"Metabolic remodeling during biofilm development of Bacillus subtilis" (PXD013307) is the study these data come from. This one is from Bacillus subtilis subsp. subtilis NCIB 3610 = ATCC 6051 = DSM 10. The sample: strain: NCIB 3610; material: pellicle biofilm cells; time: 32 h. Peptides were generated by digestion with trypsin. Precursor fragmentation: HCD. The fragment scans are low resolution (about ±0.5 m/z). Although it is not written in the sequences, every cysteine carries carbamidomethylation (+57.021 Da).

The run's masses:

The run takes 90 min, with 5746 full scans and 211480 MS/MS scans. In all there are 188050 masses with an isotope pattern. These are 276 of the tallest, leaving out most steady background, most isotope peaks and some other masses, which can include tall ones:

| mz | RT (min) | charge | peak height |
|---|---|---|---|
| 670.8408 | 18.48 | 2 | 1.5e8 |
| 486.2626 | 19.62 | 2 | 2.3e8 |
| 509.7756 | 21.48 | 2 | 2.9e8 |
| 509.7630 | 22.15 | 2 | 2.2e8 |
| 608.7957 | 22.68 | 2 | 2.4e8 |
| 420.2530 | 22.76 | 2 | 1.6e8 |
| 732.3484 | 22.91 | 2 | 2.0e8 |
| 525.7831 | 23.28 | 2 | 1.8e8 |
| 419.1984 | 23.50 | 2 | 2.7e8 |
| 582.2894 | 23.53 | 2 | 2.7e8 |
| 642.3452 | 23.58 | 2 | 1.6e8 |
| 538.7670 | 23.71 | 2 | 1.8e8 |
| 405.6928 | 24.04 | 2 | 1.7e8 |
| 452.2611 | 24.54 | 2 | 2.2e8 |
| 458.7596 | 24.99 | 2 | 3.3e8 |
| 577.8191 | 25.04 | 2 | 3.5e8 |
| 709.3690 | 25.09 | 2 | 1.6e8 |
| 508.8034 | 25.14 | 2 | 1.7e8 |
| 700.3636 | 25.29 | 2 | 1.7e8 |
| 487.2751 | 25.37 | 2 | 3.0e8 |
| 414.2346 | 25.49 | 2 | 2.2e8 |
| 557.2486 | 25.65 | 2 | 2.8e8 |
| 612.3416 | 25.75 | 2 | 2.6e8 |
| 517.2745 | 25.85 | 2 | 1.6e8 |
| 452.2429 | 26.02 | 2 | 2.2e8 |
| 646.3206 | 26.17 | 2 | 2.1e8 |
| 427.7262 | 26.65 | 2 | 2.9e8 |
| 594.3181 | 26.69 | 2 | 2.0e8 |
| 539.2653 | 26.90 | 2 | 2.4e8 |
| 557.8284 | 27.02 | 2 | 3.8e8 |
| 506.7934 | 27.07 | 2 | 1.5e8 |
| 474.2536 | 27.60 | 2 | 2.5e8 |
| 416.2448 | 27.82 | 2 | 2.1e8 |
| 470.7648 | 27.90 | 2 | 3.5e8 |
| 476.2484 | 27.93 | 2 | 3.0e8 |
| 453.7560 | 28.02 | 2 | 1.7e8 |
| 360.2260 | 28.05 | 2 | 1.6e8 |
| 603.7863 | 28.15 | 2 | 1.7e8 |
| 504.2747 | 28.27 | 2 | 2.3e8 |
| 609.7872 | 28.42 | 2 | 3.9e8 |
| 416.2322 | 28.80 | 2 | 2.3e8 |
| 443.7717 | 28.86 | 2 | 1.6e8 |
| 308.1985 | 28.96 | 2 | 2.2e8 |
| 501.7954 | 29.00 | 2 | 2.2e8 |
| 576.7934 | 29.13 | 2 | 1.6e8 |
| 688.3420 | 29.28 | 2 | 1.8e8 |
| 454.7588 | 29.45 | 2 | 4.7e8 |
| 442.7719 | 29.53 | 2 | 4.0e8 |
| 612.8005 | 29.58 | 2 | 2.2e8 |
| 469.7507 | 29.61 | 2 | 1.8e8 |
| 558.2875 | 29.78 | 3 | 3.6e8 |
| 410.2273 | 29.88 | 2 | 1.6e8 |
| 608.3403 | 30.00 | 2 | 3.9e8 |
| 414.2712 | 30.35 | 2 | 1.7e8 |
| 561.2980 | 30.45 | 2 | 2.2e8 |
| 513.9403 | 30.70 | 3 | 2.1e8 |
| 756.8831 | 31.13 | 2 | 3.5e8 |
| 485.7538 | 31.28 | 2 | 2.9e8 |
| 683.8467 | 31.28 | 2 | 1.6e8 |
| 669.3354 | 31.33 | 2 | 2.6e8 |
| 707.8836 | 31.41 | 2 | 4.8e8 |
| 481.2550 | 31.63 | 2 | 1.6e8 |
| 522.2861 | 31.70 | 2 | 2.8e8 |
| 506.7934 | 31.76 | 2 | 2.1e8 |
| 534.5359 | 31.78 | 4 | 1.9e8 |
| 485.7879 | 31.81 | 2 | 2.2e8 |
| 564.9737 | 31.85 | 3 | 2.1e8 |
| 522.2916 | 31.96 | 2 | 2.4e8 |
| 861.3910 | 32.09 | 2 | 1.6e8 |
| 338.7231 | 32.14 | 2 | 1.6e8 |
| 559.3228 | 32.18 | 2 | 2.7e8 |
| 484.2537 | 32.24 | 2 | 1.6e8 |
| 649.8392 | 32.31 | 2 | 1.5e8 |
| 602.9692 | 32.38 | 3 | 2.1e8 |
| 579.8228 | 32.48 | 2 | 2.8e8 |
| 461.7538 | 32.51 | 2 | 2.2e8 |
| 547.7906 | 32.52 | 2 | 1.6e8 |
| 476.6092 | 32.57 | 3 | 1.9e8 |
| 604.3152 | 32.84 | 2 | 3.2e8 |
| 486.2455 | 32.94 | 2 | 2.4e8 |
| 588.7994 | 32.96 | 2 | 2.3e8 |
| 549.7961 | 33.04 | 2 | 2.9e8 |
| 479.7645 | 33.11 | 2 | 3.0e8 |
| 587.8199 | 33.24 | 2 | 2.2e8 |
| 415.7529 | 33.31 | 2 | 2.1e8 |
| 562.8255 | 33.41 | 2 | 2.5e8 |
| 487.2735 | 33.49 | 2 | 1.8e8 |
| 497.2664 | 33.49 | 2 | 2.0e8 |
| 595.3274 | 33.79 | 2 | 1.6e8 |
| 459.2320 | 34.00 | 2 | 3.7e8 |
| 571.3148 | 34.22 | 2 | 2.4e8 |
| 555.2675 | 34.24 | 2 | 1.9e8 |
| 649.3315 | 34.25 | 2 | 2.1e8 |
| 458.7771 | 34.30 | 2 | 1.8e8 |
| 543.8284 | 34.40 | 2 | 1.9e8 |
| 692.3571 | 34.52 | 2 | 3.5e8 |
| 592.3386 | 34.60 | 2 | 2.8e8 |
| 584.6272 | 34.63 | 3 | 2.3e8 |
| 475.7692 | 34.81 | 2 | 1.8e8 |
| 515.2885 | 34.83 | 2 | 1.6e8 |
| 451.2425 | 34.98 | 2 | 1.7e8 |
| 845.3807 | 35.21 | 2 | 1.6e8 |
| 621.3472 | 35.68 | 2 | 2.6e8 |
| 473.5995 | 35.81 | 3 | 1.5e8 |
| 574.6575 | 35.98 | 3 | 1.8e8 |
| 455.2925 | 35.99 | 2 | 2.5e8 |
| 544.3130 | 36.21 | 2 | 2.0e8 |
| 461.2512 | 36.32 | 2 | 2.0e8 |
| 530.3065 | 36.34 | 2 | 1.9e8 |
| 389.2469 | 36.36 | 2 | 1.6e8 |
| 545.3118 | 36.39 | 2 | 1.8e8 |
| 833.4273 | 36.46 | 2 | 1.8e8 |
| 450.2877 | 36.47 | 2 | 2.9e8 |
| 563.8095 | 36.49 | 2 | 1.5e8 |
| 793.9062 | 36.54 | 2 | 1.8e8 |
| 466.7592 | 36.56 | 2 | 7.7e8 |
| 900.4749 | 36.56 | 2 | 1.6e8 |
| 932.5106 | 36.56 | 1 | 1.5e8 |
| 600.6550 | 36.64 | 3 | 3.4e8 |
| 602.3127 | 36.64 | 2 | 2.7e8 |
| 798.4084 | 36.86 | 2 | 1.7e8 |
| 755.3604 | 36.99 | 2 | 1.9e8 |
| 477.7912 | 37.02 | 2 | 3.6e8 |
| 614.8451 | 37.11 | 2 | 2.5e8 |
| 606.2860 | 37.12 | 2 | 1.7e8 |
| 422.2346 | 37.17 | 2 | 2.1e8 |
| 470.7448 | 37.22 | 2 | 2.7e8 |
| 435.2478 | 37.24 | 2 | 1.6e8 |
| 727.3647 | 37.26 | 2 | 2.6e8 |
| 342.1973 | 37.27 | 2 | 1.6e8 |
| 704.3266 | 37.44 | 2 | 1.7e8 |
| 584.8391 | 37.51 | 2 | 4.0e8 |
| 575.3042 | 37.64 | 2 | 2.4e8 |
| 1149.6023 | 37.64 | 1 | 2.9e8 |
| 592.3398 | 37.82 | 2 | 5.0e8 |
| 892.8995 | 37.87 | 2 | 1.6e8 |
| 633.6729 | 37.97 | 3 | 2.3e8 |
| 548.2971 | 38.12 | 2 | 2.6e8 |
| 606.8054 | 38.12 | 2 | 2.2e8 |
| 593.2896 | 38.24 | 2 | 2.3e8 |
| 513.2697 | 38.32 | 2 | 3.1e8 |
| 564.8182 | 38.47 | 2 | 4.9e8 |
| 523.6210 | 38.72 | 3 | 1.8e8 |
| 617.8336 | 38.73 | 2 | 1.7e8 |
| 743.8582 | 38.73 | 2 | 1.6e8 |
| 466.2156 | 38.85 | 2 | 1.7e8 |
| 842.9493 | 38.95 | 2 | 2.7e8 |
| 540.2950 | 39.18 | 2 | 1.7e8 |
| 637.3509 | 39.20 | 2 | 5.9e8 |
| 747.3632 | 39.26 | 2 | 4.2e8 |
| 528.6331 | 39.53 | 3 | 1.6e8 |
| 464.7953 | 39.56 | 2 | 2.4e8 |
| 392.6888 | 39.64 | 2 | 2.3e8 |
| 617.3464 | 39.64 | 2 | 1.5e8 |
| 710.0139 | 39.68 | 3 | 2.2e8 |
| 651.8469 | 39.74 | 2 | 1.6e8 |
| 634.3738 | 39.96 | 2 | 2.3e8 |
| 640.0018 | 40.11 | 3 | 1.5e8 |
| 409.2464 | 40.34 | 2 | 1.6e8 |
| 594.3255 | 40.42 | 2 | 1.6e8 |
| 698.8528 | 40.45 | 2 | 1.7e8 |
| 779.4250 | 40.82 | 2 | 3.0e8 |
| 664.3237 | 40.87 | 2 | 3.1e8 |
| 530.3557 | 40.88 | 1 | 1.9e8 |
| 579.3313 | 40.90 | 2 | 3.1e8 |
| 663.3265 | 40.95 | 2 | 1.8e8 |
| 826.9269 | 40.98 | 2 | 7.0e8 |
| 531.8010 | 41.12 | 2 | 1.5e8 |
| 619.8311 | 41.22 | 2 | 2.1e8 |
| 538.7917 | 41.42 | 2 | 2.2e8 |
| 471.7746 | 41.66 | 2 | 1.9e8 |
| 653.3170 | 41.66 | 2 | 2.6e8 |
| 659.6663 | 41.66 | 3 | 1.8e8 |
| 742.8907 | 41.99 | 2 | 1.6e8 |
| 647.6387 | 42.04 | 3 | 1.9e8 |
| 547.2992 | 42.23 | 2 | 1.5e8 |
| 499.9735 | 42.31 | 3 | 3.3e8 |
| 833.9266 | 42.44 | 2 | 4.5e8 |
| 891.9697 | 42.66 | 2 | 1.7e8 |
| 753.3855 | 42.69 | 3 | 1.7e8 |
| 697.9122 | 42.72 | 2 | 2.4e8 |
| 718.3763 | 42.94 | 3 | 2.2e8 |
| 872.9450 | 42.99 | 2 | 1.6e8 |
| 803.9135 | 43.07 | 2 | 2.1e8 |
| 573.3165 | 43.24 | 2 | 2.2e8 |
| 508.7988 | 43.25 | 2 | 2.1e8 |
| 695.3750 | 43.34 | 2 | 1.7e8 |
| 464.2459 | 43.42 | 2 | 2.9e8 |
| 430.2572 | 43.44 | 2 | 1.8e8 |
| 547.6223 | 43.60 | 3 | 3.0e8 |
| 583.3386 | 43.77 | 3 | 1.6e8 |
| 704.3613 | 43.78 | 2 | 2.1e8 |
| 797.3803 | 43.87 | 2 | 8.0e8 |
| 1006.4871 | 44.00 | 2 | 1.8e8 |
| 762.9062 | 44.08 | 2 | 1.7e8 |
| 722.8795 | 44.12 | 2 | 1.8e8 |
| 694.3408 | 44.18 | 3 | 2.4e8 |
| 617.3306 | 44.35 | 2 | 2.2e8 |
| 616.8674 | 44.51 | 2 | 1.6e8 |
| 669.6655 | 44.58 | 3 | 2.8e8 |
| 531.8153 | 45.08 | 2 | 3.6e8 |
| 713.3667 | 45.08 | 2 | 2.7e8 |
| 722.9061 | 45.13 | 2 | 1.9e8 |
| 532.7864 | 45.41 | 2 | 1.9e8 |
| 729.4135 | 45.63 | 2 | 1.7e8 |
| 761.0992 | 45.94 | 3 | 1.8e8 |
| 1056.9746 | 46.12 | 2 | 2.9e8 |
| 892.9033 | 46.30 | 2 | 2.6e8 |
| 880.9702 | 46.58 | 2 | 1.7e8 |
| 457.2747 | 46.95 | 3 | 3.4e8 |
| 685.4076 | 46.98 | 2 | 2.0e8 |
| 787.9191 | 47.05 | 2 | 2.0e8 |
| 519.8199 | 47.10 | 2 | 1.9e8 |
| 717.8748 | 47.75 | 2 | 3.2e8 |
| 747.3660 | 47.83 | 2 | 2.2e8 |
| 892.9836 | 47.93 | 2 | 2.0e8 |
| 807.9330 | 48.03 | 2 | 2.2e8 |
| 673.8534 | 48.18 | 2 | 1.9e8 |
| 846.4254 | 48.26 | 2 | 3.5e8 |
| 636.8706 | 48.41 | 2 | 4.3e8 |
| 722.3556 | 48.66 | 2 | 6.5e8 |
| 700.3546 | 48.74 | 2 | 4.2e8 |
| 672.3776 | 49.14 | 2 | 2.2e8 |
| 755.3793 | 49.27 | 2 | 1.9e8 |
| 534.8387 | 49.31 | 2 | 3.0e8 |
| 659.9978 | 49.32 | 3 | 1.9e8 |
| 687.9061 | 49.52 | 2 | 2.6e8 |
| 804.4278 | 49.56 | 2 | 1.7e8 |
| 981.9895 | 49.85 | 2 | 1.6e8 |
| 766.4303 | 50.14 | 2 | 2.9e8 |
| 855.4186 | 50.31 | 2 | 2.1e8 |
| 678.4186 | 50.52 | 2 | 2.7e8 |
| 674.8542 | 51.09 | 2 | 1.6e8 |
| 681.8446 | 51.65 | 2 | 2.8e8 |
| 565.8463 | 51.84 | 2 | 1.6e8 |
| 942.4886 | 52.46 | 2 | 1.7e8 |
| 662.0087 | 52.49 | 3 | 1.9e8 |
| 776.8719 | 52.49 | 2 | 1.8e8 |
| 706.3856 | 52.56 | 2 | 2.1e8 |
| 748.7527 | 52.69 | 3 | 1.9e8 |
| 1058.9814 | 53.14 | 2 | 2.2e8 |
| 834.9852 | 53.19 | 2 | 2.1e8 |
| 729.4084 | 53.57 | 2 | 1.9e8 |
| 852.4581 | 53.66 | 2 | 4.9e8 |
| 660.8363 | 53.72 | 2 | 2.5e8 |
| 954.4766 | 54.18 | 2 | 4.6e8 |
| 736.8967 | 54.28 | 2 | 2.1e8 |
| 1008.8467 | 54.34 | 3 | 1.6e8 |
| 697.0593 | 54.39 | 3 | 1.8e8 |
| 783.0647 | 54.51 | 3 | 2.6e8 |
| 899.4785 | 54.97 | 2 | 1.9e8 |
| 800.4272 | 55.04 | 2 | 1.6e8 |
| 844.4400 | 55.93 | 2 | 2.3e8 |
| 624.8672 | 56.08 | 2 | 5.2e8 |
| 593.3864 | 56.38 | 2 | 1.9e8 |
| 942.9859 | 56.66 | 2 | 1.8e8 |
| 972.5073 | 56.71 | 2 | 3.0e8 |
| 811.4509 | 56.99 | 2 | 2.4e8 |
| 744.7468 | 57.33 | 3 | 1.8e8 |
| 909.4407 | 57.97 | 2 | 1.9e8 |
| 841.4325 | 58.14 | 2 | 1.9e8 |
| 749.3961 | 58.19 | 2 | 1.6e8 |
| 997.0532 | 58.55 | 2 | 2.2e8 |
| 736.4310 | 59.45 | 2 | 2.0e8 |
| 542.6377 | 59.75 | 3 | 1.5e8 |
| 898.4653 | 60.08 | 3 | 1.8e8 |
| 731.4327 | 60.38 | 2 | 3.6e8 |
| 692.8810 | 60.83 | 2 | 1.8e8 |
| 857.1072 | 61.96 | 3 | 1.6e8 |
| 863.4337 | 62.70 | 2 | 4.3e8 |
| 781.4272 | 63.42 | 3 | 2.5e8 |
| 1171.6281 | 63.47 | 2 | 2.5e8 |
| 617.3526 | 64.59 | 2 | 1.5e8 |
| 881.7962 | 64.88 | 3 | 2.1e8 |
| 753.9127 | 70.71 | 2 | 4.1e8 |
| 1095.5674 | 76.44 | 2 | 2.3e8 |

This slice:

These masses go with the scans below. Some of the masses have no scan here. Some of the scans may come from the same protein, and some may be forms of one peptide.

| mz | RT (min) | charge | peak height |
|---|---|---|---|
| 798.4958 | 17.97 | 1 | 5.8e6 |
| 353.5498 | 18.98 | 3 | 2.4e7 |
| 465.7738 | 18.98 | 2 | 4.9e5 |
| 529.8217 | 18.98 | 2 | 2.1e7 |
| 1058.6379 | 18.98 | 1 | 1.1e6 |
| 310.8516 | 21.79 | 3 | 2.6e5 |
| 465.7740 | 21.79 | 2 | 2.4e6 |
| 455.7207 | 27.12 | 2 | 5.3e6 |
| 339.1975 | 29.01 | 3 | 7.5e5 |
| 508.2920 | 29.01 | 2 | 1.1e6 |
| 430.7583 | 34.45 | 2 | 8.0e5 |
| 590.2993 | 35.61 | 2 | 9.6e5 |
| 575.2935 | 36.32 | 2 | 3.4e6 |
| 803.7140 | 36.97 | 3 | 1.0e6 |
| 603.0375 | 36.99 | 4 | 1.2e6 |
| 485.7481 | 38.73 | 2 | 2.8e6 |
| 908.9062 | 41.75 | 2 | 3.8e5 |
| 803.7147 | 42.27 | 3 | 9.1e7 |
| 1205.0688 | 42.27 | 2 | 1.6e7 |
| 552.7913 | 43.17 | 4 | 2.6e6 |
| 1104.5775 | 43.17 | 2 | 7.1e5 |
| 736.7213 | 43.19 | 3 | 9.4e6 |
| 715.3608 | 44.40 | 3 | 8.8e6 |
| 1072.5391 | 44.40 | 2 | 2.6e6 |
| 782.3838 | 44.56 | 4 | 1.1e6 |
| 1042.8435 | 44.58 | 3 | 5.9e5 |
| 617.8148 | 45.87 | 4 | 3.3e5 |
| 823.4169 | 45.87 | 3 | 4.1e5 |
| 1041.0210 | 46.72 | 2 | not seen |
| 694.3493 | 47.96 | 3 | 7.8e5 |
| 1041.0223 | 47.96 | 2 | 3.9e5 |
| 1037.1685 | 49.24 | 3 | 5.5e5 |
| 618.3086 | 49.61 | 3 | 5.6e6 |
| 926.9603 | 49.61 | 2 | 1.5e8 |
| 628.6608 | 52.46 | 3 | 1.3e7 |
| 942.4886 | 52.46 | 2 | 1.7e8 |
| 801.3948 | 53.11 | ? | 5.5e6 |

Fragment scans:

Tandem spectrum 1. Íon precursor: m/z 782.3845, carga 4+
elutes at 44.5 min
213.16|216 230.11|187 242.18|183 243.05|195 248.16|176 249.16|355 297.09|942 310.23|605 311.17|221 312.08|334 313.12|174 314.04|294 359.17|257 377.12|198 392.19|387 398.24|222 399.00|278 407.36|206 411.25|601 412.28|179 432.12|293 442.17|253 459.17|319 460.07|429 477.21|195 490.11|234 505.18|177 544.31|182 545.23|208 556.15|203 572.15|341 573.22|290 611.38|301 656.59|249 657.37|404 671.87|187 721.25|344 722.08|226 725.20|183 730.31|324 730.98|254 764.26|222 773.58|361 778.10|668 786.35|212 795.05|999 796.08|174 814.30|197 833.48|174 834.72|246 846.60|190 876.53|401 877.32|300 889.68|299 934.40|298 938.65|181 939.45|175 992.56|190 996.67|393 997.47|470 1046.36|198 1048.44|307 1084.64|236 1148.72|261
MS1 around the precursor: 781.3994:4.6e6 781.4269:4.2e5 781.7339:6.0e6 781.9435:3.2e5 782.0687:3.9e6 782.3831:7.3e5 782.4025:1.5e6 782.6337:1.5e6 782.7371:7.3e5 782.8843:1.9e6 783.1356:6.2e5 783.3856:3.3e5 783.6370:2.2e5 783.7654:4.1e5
Peaks accounted for:
795.05  y13++
778.10  precursor-H2O++++
310.23  y2
411.25  y3
876.53  y14++
1048.44  y17++
611.38  y5
314.04  b3
1148.72  y19++
477.21  b4
846.60  y21+++
938.65  y23+++
412.28  y3 13C
Putative peptide: QGQYIKLEANDDYFEGRPYLDTVTYK [0.99]
Source protein: Oligopeptide-binding protein AppA (appA, P42061)

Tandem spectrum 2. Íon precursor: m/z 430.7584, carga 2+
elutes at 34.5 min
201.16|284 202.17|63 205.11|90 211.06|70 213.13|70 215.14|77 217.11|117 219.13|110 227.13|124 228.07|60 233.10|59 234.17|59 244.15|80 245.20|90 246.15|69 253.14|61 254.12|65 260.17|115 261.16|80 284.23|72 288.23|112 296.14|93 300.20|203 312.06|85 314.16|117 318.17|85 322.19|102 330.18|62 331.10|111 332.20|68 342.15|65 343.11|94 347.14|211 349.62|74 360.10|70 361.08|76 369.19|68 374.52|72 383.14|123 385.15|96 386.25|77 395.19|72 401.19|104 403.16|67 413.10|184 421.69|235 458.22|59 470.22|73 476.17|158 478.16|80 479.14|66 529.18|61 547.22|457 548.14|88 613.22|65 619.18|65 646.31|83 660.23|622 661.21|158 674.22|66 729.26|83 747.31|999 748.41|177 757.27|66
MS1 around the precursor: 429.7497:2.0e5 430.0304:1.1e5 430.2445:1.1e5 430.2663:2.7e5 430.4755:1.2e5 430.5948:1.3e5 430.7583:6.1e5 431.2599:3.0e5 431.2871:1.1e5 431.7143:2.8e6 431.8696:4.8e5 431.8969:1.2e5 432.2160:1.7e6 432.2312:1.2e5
Peaks accounted for:
747.31  y7
660.23  y6
547.22  y5
201.16  b2
421.69  precursor-H2O++
347.14  y3
748.41  y7 13C
661.21  y6 13C
476.17  y4
314.16  b3
260.17  y2
385.15  b4
296.14  b3-H2O
548.14  y5 13C
330.18  y3-NH3
529.18  y5-H2O
458.22  y4-H2O
Putative peptide: LSLAESIK [0.99]
Source protein: Oligopeptide-binding protein AppA (appA, P42061)

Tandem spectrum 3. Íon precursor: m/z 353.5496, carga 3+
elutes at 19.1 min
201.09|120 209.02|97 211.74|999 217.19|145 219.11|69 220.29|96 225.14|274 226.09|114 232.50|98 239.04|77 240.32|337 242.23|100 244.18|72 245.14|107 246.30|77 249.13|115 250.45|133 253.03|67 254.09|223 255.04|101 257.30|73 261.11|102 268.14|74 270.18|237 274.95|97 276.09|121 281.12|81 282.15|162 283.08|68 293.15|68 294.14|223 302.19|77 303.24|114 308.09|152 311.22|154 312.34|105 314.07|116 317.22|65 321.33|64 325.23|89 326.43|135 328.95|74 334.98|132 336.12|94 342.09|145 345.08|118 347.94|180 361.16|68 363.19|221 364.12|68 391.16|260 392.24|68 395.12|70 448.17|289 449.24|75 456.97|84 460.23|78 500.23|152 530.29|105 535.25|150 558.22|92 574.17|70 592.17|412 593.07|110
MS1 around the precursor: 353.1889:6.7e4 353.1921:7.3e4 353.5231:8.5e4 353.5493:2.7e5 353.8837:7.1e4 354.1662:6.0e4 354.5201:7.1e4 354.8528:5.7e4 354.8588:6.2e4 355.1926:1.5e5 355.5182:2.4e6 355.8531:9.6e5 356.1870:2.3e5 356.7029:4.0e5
Peaks accounted for:
592.17  y6
448.17  y4
391.16  y3
294.14  y2
535.25  y5
276.09  y2-H2O
593.07  y6 13C
268.14  y5++
392.24  y3 13C
Putative peptide: KKPIGSGPFK [0.99]
Source protein: Oligopeptide-binding protein AppA (appA, P42061)

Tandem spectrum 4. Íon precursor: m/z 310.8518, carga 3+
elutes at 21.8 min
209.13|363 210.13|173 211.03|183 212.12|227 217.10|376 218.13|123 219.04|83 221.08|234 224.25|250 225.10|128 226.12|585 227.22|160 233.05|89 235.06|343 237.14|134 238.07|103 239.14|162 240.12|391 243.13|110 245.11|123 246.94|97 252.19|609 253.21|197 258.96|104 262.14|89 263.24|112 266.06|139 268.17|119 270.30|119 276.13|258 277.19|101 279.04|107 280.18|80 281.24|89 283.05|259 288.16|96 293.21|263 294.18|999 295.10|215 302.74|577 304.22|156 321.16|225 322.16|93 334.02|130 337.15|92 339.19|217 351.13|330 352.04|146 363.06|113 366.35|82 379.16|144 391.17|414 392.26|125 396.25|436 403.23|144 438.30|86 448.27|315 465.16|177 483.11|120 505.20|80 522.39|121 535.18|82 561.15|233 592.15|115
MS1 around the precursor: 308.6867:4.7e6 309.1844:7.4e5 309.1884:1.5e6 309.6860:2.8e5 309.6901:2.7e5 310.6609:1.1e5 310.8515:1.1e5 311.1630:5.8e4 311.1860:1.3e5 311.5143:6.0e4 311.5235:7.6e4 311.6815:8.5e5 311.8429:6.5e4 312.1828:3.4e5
Relative to scan 3, the neutral mass is about 128.09 Da lighter. Recurring here: that scan's y2, y3, y4, y5 and y5++.
Peaks accounted for:
294.18  y2
226.12  b2
396.25  b4
391.17  y3
209.13  b2-NH3
448.27  y4
276.13  y2-H2O
339.19  b3
392.26  y3 13C
268.17  y5++
535.18  y5
Putative peptide: KPIGSGPFK [0.99]
Source protein: Oligopeptide-binding protein AppA (appA, P42061)

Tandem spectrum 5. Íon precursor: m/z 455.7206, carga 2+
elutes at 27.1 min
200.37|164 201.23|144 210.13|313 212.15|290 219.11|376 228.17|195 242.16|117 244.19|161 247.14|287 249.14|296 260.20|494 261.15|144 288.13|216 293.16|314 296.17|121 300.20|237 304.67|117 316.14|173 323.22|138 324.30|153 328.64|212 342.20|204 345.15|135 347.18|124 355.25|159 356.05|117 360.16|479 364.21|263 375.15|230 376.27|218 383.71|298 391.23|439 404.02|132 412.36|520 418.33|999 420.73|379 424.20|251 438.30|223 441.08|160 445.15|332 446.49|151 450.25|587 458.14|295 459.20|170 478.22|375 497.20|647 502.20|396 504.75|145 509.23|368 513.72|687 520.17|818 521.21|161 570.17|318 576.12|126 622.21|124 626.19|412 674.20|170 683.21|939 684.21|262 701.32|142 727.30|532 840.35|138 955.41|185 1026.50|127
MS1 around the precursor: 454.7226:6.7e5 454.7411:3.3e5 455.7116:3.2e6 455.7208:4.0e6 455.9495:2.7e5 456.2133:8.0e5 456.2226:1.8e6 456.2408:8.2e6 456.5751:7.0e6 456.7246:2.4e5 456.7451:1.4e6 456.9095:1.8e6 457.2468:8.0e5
Peaks accounted for:
683.21  y5
520.17  y4 or b5
260.20  y2
391.23  y3 or b4
210.13  b3-H2O
383.71  y6++
684.21  y5 13C
342.20  y5++
228.17  b3
242.16  y2-H2O
Putative peptide: GST(-h2o)YEMLK [0.80]; or GS(-h2o)TYEMLK [0.10]
The site of the modification is ambiguous.
Source protein: Oligopeptide-binding protein AppA (appA, P42061)

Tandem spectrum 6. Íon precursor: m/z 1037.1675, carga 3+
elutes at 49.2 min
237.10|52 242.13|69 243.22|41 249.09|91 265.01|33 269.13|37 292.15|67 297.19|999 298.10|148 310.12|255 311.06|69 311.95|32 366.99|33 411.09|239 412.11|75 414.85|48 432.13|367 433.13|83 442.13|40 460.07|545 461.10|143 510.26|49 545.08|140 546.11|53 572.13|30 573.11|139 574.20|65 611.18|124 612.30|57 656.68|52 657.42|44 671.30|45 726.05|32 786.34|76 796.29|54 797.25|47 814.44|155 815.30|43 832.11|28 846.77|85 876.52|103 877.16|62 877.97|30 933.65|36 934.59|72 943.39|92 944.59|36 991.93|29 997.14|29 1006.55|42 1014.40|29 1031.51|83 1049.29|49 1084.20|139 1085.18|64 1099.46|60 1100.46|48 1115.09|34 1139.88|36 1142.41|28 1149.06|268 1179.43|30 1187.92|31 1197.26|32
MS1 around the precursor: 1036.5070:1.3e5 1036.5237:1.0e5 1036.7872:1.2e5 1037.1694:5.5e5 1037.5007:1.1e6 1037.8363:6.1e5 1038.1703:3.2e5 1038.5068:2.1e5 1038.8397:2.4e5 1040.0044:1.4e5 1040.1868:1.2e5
Relative to scan 1, this peptide measures about 17.03 Da lighter. Shared peaks include scan 1's y2, y3, y5 and y14++. Shifted by that mass: that scan's b3 to 297.19, b4 to 460.07.
Peaks accounted for:
297.19  b3
460.07  b4
432.13  a4
310.12  y2
411.09  y3
814.44  b7
461.10  b4 13C
545.08  a5
1084.20  y18++
573.11  b5
611.18  y5
876.52  y14++
943.39  b8
1031.51  precursor-H2O+++
412.11  y3 13C
292.15  y2-H2O
574.20  b5 13C
1099.46  y9
612.30  y5 13C
796.29  b7-H2O
510.26  y4
1100.46  y9 13C
815.30  b7 13C
442.13  b4-H2O
944.59  b8 13C
1014.40  b9
Putative peptide: (pyro)-QGQYIKLEANDDYFEGRPYLDTVTYK [0.99]
Source protein: Oligopeptide-binding protein AppA (appA, P42061)

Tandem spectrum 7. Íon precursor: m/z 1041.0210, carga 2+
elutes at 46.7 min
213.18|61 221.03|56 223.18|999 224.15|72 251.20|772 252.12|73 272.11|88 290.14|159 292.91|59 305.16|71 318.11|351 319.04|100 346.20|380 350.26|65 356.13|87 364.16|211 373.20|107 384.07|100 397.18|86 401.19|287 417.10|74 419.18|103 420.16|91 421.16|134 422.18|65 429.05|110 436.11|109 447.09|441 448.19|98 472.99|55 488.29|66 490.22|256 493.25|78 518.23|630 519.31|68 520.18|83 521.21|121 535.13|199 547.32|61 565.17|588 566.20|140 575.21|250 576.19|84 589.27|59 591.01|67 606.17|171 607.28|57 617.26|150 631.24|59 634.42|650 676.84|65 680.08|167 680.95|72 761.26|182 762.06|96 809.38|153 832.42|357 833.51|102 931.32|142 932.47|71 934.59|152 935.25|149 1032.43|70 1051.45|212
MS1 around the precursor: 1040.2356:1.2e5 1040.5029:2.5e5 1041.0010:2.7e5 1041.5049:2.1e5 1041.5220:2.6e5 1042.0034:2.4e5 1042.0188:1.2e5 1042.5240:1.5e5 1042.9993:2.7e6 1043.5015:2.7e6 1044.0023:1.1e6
Peaks accounted for:
223.18  a2
251.20  b2
634.42  b6
518.23  b5-NH3
565.17  y4
346.20  b3-H2O
1051.45  y8
364.16  b3
535.13  b5
680.08  y5
809.38  y6
617.26  b6-NH3
566.20  y4 13C
421.16  b4
436.11  y3
419.18  y3-NH3
272.11  y2-NH3
680.95  y5 13C
519.31  b5-NH3 13C
547.32  y4-H2O
Putative peptide: HILGNVPIADLEEN(deam)EFNR [0.85]; or HILGNVPIADLEENEFN(deam)R [0.10]
The site of the modification is ambiguous.
Source protein: Oligopeptide-binding protein AppA (appA, P42061)

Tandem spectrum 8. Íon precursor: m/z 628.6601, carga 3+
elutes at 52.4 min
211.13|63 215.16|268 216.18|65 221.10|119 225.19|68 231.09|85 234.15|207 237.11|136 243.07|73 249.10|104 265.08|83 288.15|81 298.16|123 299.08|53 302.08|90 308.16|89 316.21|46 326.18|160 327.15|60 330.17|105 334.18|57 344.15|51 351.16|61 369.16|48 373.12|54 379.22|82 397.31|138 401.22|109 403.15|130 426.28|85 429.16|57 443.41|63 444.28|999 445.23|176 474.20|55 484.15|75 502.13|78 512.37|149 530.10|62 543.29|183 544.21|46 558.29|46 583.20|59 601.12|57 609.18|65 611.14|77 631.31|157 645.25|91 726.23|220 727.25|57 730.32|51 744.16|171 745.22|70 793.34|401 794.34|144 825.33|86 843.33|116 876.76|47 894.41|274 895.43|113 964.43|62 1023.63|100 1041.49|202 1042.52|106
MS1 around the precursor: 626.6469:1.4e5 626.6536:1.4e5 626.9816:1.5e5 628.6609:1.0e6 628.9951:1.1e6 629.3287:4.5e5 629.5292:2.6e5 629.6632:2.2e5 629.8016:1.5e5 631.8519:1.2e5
Peaks accounted for:
444.28  y4
793.34  y7
894.41  y8
215.16  a2
726.23  b7-H2O
234.15  y2
1041.49  y9
543.29  y5
445.23  y4 13C
744.16  b7
326.18  b3-H2O
512.37  y9-H2O++
794.34  y7 13C
397.31  y7++
843.33  b8
895.43  y8 13C
1042.52  y9 13C
330.17  y3-NH3
645.25  b6
825.33  b8-H2O
426.28  y4-H2O
243.07  b2
745.22  b7 13C
530.10  b5
727.25  b7-H2O 13C
344.15  b3
544.21  y5 13C
Putative peptide: ELTADDVVFTYSVPLSK [0.99]
Source protein: Oligopeptide-binding protein AppA (appA, P42061)

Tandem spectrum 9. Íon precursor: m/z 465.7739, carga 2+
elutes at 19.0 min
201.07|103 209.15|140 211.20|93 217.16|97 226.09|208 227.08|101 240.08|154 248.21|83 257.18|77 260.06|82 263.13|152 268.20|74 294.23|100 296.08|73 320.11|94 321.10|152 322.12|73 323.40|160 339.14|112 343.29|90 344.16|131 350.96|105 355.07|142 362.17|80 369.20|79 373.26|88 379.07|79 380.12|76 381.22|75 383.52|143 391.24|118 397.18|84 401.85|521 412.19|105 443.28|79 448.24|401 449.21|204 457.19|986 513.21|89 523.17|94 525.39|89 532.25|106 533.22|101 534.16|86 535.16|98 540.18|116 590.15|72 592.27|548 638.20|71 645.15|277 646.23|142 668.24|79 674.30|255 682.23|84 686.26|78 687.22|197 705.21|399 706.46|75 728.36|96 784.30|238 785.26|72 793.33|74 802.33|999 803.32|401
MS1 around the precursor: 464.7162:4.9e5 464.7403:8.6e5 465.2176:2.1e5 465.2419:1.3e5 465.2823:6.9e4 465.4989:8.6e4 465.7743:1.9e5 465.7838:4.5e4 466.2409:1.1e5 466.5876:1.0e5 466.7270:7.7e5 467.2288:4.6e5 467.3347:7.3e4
The same neutral mass as scan 4, in a different charge state, but 3 min earlier. Recurring here: scan 4's b2, b3, y2, y3, y4, y5 and y5++.
Peaks accounted for:
802.33  y8
592.27  y6
401.85  y8++
448.24  y4
803.32  y8 13C
705.21  y7
784.30  b8
226.09  b2
321.10  b3-H2O
391.24  y3
540.18  b6
339.14  b3
294.23  y2
535.16  y5
523.17  b6-NH3
379.07  b4-NH3
268.20  y5++
Putative peptide: KPIGSGPFK [0.99]
Source protein: Oligopeptide-binding protein AppA (appA, P42061)

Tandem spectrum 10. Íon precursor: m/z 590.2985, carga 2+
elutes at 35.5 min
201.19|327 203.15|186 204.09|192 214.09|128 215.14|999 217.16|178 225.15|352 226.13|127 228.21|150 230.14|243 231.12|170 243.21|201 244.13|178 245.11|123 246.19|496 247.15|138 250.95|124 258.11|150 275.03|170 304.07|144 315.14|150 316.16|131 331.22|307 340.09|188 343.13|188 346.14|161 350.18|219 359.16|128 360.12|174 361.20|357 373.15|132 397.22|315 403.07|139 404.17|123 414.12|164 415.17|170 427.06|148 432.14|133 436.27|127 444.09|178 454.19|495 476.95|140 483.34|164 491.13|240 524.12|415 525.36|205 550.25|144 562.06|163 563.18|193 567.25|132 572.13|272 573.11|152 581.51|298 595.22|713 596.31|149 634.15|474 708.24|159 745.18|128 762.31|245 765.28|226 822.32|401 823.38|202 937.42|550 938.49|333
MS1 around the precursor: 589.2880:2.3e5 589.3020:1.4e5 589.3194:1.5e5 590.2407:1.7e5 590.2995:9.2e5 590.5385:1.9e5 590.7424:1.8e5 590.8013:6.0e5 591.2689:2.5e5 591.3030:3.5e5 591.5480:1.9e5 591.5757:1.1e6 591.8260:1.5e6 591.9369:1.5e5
Peaks accounted for:
215.14  a2
595.22  y5
937.42  y9
246.19  y2
454.19  b5-H2O
524.12  y4
822.32  y8
361.20  y3
225.15  b2-H2O
938.49  y9 13C
397.22  b4-H2O
581.51  precursor-H2O++
765.28  y7
823.38  y8 13C
243.21  b2
343.13  y3-H2O
340.09  b3-H2O
415.17  b4
708.24  y6
228.21  y2-H2O
596.31  y5 13C
567.25  b6-H2O
Putative peptide: ELDGGLAYDVK [0.99]
Source protein: Oligopeptide-binding protein AppA (appA, P42061)

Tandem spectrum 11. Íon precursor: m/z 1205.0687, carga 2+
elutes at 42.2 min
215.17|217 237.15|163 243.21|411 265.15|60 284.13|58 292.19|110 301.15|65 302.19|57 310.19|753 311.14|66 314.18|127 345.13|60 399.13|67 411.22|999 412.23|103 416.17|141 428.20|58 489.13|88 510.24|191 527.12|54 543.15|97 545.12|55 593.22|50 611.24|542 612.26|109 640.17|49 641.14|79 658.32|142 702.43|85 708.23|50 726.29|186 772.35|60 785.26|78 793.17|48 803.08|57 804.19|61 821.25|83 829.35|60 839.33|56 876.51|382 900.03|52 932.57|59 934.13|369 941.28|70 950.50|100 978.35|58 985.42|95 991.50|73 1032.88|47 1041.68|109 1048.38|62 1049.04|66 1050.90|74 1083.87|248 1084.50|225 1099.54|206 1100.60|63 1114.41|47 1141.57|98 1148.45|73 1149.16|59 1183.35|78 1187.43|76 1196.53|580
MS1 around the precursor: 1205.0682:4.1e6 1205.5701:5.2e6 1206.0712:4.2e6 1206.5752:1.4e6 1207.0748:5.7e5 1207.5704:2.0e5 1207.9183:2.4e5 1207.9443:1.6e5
Compared with scan 1, this peptide measures about 717.39 Da lighter. Shared peaks include scan 1's y2, y3, y5 and y14++.
Peaks accounted for:
411.22  y3
310.19  y2
1196.53  precursor-H2O++
611.24  y5
243.21  b2
876.51  y14++
934.13  y15++
1083.87  y18++
215.17  a2
1099.54  y9
510.24  y4
726.29  y6
658.32  b6
314.18  b3
292.19  y2-H2O
612.26  y5 13C
412.23  y3 13C
950.50  b16++ or b8-H2O
543.15  b5
985.42  y8-NH3
821.25  b7
641.14  b6-NH3
1100.60  y9 13C
804.19  b7-NH3
428.20  b4
839.33  y7
593.22  y5-H2O
640.17  b6-H2O
Putative peptide: LEANDDYFEGRPYLDTVTYK [0.99]
Source protein: Oligopeptide-binding protein AppA (appA, P42061)

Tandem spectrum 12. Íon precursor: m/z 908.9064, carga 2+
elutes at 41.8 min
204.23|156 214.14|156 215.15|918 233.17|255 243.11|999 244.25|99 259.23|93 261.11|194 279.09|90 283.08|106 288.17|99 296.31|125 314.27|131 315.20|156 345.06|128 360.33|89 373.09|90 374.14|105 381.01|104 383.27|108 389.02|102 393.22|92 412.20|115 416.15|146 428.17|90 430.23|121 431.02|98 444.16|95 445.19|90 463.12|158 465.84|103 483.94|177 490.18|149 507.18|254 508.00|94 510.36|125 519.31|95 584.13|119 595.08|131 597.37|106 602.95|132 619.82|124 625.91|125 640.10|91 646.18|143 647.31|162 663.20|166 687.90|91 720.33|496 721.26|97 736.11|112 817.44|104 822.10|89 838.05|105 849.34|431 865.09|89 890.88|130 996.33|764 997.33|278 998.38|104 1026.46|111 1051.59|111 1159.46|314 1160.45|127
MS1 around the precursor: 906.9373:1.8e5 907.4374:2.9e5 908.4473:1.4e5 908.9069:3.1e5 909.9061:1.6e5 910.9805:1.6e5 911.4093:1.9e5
Relative to scan 11, this peptide measures about 592.32 Da lighter. Shared peaks include scan 11's b2 and b4. Moved by the same mass: scan 11's y9 to 507.18 (y4 here).
Peaks accounted for:
243.11  b2
215.15  a2
996.33  y8
720.33  y6
849.34  y7
1159.46  y9
997.33  y8 13C
507.18  y4
663.20  y5
1160.45  y9 13C
721.26  y6 13C
508.00  y4 13C
640.10  b6-H2O
428.17  b4
Putative peptide: LEANDDYFEGRPYLD [0.99]
Source protein: Oligopeptide-binding protein AppA (appA, P42061)

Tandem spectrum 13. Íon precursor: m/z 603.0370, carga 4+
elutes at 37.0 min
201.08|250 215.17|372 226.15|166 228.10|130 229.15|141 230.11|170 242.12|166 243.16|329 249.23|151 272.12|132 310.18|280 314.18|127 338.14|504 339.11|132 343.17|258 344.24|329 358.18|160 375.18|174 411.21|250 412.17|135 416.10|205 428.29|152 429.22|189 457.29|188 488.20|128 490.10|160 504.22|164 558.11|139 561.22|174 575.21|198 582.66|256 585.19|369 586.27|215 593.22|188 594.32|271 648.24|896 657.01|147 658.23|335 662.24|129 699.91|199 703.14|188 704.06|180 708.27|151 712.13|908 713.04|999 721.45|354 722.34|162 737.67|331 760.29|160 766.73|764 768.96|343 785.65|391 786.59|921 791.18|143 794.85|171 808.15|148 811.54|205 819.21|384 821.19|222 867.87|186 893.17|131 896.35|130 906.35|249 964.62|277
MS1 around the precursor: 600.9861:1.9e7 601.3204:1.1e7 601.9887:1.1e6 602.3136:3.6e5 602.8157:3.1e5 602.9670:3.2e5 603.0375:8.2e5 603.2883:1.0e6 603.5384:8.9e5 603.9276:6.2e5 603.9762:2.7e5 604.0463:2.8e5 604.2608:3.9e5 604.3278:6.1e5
Same neutral mass as scan 11, in a different charge state, but 5 min earlier. Shared peaks include that scan's b2, b3, b4, b6, y2 and y3.
Peaks accounted for:
785.65  b13++
215.17  a2
721.45  y12++
658.23  b6
243.16  b2
310.18  y2
594.32  y5-NH3
411.21  y3
794.85  y13++
428.29  b4
657.01  y11++
314.18  b3
Putative peptide: LEANDDYFEGRPYLDTVTYK [0.99]
Source protein: Oligopeptide-binding protein AppA (appA, P42061)

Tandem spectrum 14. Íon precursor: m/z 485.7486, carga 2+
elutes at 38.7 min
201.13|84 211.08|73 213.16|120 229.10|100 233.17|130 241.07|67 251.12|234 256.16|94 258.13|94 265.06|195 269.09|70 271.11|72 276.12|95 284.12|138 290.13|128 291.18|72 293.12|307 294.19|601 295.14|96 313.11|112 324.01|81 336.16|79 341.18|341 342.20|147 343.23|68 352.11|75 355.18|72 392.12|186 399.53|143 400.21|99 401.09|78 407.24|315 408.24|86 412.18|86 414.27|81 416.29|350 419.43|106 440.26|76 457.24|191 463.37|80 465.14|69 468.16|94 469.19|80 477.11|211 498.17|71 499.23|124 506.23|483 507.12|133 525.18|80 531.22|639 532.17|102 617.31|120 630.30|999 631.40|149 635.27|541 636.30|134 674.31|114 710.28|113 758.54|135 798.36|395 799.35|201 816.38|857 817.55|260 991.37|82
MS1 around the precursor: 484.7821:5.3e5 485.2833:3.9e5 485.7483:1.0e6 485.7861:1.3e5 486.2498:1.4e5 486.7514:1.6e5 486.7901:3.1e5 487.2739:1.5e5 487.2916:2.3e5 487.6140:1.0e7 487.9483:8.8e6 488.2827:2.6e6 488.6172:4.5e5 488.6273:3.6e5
Peaks accounted for:
294.19  y2
635.27  y5
506.23  y4
798.36  y6
407.24  y3
799.35  y6 13C
457.24  y7++
636.30  y5 13C
507.12  y4 13C
617.31  y5-H2O
276.12  y2-H2O
408.24  y3 13C
336.16  b3
465.14  b4
Putative peptide: GDYEVLFK [0.95]
Source protein: Oligopeptide-binding protein AppA (appA, P42061)

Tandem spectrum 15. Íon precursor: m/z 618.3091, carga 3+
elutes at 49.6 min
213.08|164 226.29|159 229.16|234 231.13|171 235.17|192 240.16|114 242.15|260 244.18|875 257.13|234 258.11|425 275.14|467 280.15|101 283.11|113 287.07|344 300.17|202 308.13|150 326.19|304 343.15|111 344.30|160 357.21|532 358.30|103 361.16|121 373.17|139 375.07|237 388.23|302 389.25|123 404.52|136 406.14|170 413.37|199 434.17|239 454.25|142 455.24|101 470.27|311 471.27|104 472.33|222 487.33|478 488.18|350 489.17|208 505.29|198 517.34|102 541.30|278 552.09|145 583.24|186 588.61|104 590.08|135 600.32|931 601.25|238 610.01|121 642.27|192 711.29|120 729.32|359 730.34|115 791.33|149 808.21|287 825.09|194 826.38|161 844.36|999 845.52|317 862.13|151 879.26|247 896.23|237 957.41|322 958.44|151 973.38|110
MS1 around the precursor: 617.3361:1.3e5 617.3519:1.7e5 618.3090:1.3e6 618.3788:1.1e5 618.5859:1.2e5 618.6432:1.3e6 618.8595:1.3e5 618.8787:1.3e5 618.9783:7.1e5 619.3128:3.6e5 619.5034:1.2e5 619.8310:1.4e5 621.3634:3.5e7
Peaks accounted for:
844.36  y8
244.18  y2
357.21  y3
729.32  y7
287.07  b3
957.41  y9
845.52  y8 13C
470.27  y4
808.21  b7-NH3
541.30  y5
434.17  b4
896.23  b8
505.29  b9++
825.09  b7
642.27  y6
958.44  y9 13C
711.29  b6
730.34  y7 13C
471.27  y4 13C
358.30  y3 13C
Putative peptide: DGNFYNNALDSTAILPK [0.99]
Source protein: Oligopeptide-binding protein AppA (appA, P42061)

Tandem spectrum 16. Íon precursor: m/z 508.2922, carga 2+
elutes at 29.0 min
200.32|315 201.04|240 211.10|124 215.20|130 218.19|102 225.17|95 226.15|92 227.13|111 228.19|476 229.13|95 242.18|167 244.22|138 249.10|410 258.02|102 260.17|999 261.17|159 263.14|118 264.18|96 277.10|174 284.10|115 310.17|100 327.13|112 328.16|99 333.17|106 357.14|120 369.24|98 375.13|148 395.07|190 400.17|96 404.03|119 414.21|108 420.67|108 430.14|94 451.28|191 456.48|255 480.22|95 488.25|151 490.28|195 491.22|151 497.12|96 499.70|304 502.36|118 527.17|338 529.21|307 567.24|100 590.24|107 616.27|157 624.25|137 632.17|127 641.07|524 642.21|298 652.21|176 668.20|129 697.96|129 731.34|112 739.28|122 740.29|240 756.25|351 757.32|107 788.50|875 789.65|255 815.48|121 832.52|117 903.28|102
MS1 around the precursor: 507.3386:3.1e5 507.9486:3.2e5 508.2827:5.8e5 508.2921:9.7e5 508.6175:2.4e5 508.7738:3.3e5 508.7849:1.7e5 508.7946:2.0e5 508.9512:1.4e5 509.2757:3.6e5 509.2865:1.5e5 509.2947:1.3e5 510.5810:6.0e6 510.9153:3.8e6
Peaks accounted for:
260.17  y2
788.50  y7
641.07  b6
228.19  b2
756.25  b7
200.32  a2
499.70  precursor-H2O++
789.65  y7 13C
451.28  y8++
242.18  y2-H2O
616.27  y5
488.25  y4
375.13  y3
624.25  b6-NH3
211.10  b2-NH3
739.28  b7-NH3
731.34  y6
757.32  b7 13C
400.17  b4
Putative peptide: NLGDKLDLK [0.99]
Source protein: SPbeta prophage-derived uncharacterized lipoprotein YonS (yonS, O31942)

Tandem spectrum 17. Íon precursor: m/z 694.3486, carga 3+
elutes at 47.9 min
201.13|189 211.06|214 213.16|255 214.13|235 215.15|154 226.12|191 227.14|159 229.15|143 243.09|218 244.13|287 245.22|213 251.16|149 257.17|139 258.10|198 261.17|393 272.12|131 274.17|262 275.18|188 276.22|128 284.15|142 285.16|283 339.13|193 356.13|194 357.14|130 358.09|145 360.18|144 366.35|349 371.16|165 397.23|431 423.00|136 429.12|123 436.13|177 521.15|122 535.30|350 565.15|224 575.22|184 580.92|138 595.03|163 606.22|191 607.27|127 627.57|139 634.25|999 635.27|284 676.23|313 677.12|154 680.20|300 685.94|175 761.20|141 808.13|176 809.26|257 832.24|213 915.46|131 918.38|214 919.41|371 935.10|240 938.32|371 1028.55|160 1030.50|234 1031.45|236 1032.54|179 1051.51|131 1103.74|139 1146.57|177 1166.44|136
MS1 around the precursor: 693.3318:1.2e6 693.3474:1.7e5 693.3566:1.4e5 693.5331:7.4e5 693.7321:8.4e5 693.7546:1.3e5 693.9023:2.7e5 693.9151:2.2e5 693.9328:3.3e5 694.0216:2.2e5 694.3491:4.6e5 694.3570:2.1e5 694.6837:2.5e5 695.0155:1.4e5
Same neutral mass as scan 7, at another charge. Shared peaks include that scan's b2, b5, b6, y3, y4, y5, y6 and y8.
Peaks accounted for:
634.25  b6
938.32  y7
535.30  b5
366.35  b7++
676.23  y11++
680.20  y5
635.27  b6 13C
809.26  y6
1030.50  b10
565.15  y4
211.06  b4++
436.13  y3
251.16  b2
1166.44  y9
915.46  b9
1051.51  y8
Putative peptide: HILGNVPIADLEEN(deam)EFNR [0.98]
Source protein: Oligopeptide-binding protein AppA (appA, P42061)

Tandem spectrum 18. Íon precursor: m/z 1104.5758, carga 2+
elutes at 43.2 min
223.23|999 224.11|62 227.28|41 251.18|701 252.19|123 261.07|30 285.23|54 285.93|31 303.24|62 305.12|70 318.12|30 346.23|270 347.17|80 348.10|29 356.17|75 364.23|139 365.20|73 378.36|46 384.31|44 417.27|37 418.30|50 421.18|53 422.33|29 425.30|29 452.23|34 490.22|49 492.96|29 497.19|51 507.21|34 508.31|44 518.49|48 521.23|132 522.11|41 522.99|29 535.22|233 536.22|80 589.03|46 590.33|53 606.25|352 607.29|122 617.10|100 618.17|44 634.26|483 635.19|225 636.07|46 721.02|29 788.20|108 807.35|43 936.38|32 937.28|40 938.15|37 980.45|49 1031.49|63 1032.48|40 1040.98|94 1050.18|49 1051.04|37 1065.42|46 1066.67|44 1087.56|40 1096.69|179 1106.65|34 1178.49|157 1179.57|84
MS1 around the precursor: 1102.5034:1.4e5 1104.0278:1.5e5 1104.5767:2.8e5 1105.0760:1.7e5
Compared with scan 7, this peptide measures about 127.11 Da heavier. Shared peaks include that scan's b2, b3, b4, b5 and b6. Moved by the same mass: that scan's y5 to 807.35 (y6 here), y6 to 936.38 (y7 here), y8 to 1178.49 (y9 here).
Peaks accounted for:
223.23  a2
251.18  b2
634.26  b6
606.25  a6
346.23  b3-H2O
535.22  b5
635.19  b6 13C
1178.49  y9
364.23  b3
788.20  y13++
617.10  b6-NH3
1179.57  y9 13C
536.22  b5 13C
303.24  y2
285.23  y2-H2O
421.18  b4
1065.42  y8
618.17  b6-NH3 13C
807.35  y6
417.27  y3
507.21  a5
936.38  y7
Putative peptide: HILGNVPIADLEENEFNRK [0.99]
Source protein: Oligopeptide-binding protein AppA (appA, P42061)

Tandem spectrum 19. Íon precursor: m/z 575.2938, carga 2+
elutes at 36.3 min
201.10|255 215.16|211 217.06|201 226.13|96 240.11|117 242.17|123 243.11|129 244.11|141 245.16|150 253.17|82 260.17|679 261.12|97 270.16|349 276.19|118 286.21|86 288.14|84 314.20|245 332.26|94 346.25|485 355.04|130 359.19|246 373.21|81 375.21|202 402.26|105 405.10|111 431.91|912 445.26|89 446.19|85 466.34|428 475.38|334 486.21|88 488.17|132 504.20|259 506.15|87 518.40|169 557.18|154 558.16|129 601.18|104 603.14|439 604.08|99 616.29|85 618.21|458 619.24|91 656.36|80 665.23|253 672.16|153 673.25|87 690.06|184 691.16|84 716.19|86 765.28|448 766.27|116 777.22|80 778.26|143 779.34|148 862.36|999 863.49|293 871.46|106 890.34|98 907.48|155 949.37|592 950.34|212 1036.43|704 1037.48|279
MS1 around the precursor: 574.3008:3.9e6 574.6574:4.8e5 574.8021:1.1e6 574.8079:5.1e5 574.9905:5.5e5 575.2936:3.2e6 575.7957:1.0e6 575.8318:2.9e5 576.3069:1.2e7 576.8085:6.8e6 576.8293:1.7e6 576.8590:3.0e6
Peaks accounted for:
862.36  y7
431.91  y7++
1036.43  y9
260.17  y2
949.37  y8
618.21  y5
765.28  y6
270.16  b3-H2O
475.38  y8++
863.49  y7 13C
1037.48  y9 13C
504.20  y4
201.10  b2
950.34  y8 13C
375.21  y3
243.11  y2-NH3
242.17  y2-H2O
766.27  y6 13C
601.18  y5-NH3
890.34  b8
619.24  y5 13C
486.21  y4-H2O
288.14  b3
Putative peptide: ISSPFNEDLK [0.99]
Source protein: SPbeta prophage-derived uncharacterized lipoprotein YonS (yonS, O31942)

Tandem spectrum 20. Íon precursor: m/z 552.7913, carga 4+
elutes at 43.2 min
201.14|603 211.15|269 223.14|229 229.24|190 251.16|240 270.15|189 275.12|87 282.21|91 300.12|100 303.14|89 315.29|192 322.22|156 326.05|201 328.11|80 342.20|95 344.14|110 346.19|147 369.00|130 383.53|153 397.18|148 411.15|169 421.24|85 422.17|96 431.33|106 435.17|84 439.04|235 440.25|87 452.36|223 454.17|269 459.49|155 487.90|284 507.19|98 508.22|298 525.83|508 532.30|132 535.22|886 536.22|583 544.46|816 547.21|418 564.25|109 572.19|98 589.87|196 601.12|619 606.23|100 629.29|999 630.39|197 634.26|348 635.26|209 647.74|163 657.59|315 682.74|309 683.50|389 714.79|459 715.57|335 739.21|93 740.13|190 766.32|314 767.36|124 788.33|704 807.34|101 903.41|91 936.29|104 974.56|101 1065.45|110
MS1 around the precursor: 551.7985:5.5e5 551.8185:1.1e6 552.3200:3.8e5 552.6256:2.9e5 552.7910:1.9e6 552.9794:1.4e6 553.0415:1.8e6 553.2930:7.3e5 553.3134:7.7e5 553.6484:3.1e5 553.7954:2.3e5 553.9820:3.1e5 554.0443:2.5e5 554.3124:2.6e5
The same neutral mass as scan 18, at another charge and at about the same time. The peaks in common include that scan's b4, b5, b6, y2, y6, y7, y8 and y13++.
Peaks accounted for:
535.22  b5
788.33  y13++
525.83  y13+++
634.26  b6
682.74  y11++
211.15  b4++
251.16  b2
223.14  a2
589.87  y9++
346.19  b3-H2O
1065.45  y8
564.25  y4
936.29  y7
807.34  y6
572.19  b11++
739.21  y12++
303.14  y2
421.24  b4
Putative peptide: HILGNVPIADLEENEFNRK [0.99]
Source protein: Oligopeptide-binding protein AppA (appA, P42061)

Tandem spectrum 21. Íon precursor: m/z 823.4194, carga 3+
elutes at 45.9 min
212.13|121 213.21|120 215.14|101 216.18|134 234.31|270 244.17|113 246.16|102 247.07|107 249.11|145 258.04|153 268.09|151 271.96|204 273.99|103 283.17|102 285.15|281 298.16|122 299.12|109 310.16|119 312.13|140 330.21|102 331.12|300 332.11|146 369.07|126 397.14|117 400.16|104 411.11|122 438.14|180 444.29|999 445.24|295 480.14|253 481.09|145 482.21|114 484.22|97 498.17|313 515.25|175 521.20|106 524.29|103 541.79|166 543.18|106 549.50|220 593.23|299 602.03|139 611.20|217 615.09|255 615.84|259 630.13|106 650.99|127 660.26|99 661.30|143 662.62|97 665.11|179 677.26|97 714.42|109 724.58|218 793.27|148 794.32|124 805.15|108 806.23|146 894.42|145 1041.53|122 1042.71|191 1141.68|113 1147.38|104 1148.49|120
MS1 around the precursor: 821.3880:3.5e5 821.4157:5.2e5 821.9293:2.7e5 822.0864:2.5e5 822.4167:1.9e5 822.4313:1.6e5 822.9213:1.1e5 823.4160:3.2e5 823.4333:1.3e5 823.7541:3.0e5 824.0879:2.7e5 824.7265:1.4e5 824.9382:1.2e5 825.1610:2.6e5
Compared with scan 8, the neutral mass is about 584.28 Da heavier. Recurring here: scan 8's y2, y4, y5, y7, y8 and y9.
Peaks accounted for:
444.29  y4
445.24  y4 13C
285.15  b2
234.31  y2
665.11  b12++
793.27  y7
894.42  y8
216.18  y2-H2O
1041.53  y9
714.42  b6 or b13++
543.18  y5
400.16  b3
330.21  y3-NH3
Putative peptide: FHDGKELTADDVVFTYSVPLSK [0.99]
Source protein: Oligopeptide-binding protein AppA (appA, P42061)

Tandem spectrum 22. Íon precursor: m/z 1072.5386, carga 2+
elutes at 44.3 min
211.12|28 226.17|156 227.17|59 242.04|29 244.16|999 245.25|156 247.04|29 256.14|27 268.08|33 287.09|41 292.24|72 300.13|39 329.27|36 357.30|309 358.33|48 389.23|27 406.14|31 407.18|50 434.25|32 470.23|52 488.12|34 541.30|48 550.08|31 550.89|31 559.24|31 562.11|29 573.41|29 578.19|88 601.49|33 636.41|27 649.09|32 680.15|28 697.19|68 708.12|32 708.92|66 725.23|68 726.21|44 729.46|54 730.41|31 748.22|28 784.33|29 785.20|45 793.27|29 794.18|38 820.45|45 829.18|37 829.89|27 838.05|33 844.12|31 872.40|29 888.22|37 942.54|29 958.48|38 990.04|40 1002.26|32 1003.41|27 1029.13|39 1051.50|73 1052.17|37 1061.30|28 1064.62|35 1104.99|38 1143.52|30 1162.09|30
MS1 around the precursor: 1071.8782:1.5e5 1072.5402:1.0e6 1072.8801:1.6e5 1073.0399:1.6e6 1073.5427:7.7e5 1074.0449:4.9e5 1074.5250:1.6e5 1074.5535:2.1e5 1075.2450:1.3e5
Relative to scan 15, the neutral mass is about 291.16 Da heavier. Recurring here: that scan's y2, y3, y4, y5 and y7. Shifted by that mass: that scan's b3 to 578.19 (b5 here), b4 to 725.23 (b6 here).
Peaks accounted for:
244.16  y2
357.30  y3
226.17  y2-H2O
578.19  b5
292.24  b2
725.23  b6
729.46  y7
470.23  y4
407.18  b3
358.33  y3 13C
541.30  y5
730.41  y7 13C
389.23  b3-H2O
Putative peptide: YKDGNFYNNALDSTAILPK [0.99]
Source protein: Oligopeptide-binding protein AppA (appA, P42061)

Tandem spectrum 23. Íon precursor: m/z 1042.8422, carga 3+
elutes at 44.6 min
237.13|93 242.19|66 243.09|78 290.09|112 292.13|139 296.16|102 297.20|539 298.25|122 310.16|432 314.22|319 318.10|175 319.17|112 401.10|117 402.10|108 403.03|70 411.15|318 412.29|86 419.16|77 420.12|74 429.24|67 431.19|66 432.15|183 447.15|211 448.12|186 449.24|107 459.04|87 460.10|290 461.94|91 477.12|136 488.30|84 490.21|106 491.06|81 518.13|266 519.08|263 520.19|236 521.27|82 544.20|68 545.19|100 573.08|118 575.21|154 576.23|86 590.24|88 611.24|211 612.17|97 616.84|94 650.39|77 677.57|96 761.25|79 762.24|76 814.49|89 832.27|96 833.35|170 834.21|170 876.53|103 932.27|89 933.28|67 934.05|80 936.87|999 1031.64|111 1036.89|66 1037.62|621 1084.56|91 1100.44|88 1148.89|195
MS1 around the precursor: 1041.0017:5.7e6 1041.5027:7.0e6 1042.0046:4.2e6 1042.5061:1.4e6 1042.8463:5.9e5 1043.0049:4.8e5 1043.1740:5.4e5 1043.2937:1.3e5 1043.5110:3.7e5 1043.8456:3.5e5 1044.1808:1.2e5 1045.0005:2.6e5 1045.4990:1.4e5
Same neutral mass as scan 1, in a different charge state and at about the same time. Shared peaks include that scan's b3, b4, y2, y3, y5 and y14++.
Peaks accounted for:
936.87  b16++
310.16  y2
314.22  b3
411.15  y3
460.10  b4-NH3
611.24  y5
292.13  y2-H2O
477.12  b4
1031.64  b9
876.53  y14++
612.17  y5 13C
590.24  b5
412.29  y3 13C
934.05  y15++
1036.89  precursor-H2O+++
Putative peptide: QGQYIKLEANDDYFEGRPYLDTVTYK [0.99]
Source protein: Oligopeptide-binding protein AppA (appA, P42061)

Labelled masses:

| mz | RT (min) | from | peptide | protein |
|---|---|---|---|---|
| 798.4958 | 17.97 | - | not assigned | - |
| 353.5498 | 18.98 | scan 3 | KKPIGSGPFK | appA |
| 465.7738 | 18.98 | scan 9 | KPIGSGPFK | appA |
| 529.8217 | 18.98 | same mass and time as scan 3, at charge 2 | KKPIGSGPFK | appA |
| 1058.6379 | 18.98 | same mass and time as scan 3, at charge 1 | KKPIGSGPFK | appA |
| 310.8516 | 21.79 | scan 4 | KPIGSGPFK | appA |
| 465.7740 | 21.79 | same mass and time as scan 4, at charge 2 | KPIGSGPFK | appA |
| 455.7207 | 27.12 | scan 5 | GST(-h2o)YEMLK (site uncertain) | appA |
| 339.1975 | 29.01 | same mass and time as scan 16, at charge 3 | NLGDKLDLK | yonS |
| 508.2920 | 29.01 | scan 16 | NLGDKLDLK | yonS |
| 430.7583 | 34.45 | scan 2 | LSLAESIK | appA |
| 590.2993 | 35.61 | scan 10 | ELDGGLAYDVK | appA |
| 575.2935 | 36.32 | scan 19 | ISSPFNEDLK | yonS |
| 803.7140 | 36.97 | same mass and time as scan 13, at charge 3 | LEANDDYFEGRPYLDTVTYK | appA |
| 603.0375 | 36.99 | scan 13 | LEANDDYFEGRPYLDTVTYK | appA |
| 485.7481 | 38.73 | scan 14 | GDYEVLFK | appA |
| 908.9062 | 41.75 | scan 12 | LEANDDYFEGRPYLD | appA |
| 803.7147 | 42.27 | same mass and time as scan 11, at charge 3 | LEANDDYFEGRPYLDTVTYK | appA |
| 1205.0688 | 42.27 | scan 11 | LEANDDYFEGRPYLDTVTYK | appA |
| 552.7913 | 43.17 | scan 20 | HILGNVPIADLEENEFNRK | appA |
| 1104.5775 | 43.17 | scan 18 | HILGNVPIADLEENEFNRK | appA |
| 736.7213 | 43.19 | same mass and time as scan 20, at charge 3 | HILGNVPIADLEENEFNRK | appA |
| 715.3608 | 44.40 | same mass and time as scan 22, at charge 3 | YKDGNFYNNALDSTAILPK | appA |
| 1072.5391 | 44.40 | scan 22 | YKDGNFYNNALDSTAILPK | appA |
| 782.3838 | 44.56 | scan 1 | QGQYIKLEANDDYFEGRPYLDTVTYK | appA |
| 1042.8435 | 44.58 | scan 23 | QGQYIKLEANDDYFEGRPYLDTVTYK | appA |
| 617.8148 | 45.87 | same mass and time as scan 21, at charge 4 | FHDGKELTADDVVFTYSVPLSK | appA |
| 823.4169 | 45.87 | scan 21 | FHDGKELTADDVVFTYSVPLSK | appA |
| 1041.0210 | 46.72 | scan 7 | HILGNVPIADLEEN(deam)EFNR (site uncertain) | appA |
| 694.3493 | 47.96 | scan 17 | HILGNVPIADLEEN(deam)EFNR | appA |
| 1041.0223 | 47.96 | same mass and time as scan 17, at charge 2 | HILGNVPIADLEEN(deam)EFNR | appA |
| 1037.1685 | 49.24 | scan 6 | (pyro)-QGQYIKLEANDDYFEGRPYLDTVTYK | appA |
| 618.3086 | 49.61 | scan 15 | DGNFYNNALDSTAILPK | appA |
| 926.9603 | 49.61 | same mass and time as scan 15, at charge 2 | DGNFYNNALDSTAILPK | appA |
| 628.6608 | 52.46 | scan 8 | ELTADDVVFTYSVPLSK | appA |
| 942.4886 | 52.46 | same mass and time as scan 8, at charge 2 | ELTADDVVFTYSVPLSK | appA |
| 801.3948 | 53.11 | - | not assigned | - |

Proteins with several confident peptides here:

- Scans 1, 2, 3, 4, 5, 6, 7, 8, 9, 10, 11, 12, 13, 14, 15, 17, 18, 20, 21, 22 and 23: 15 peptides of Oligopeptide-binding protein AppA (appA, P42061). These scans cover residues 90-108, 115-136, 143-150, 156-163, 166-212 and 218-243 of its 543 residues.
- Scans 16 and 19: 2 peptides of SPbeta prophage-derived uncharacterized lipoprotein YonS (yonS, O31942). These scans cover residues 180-198 of its 203 residues.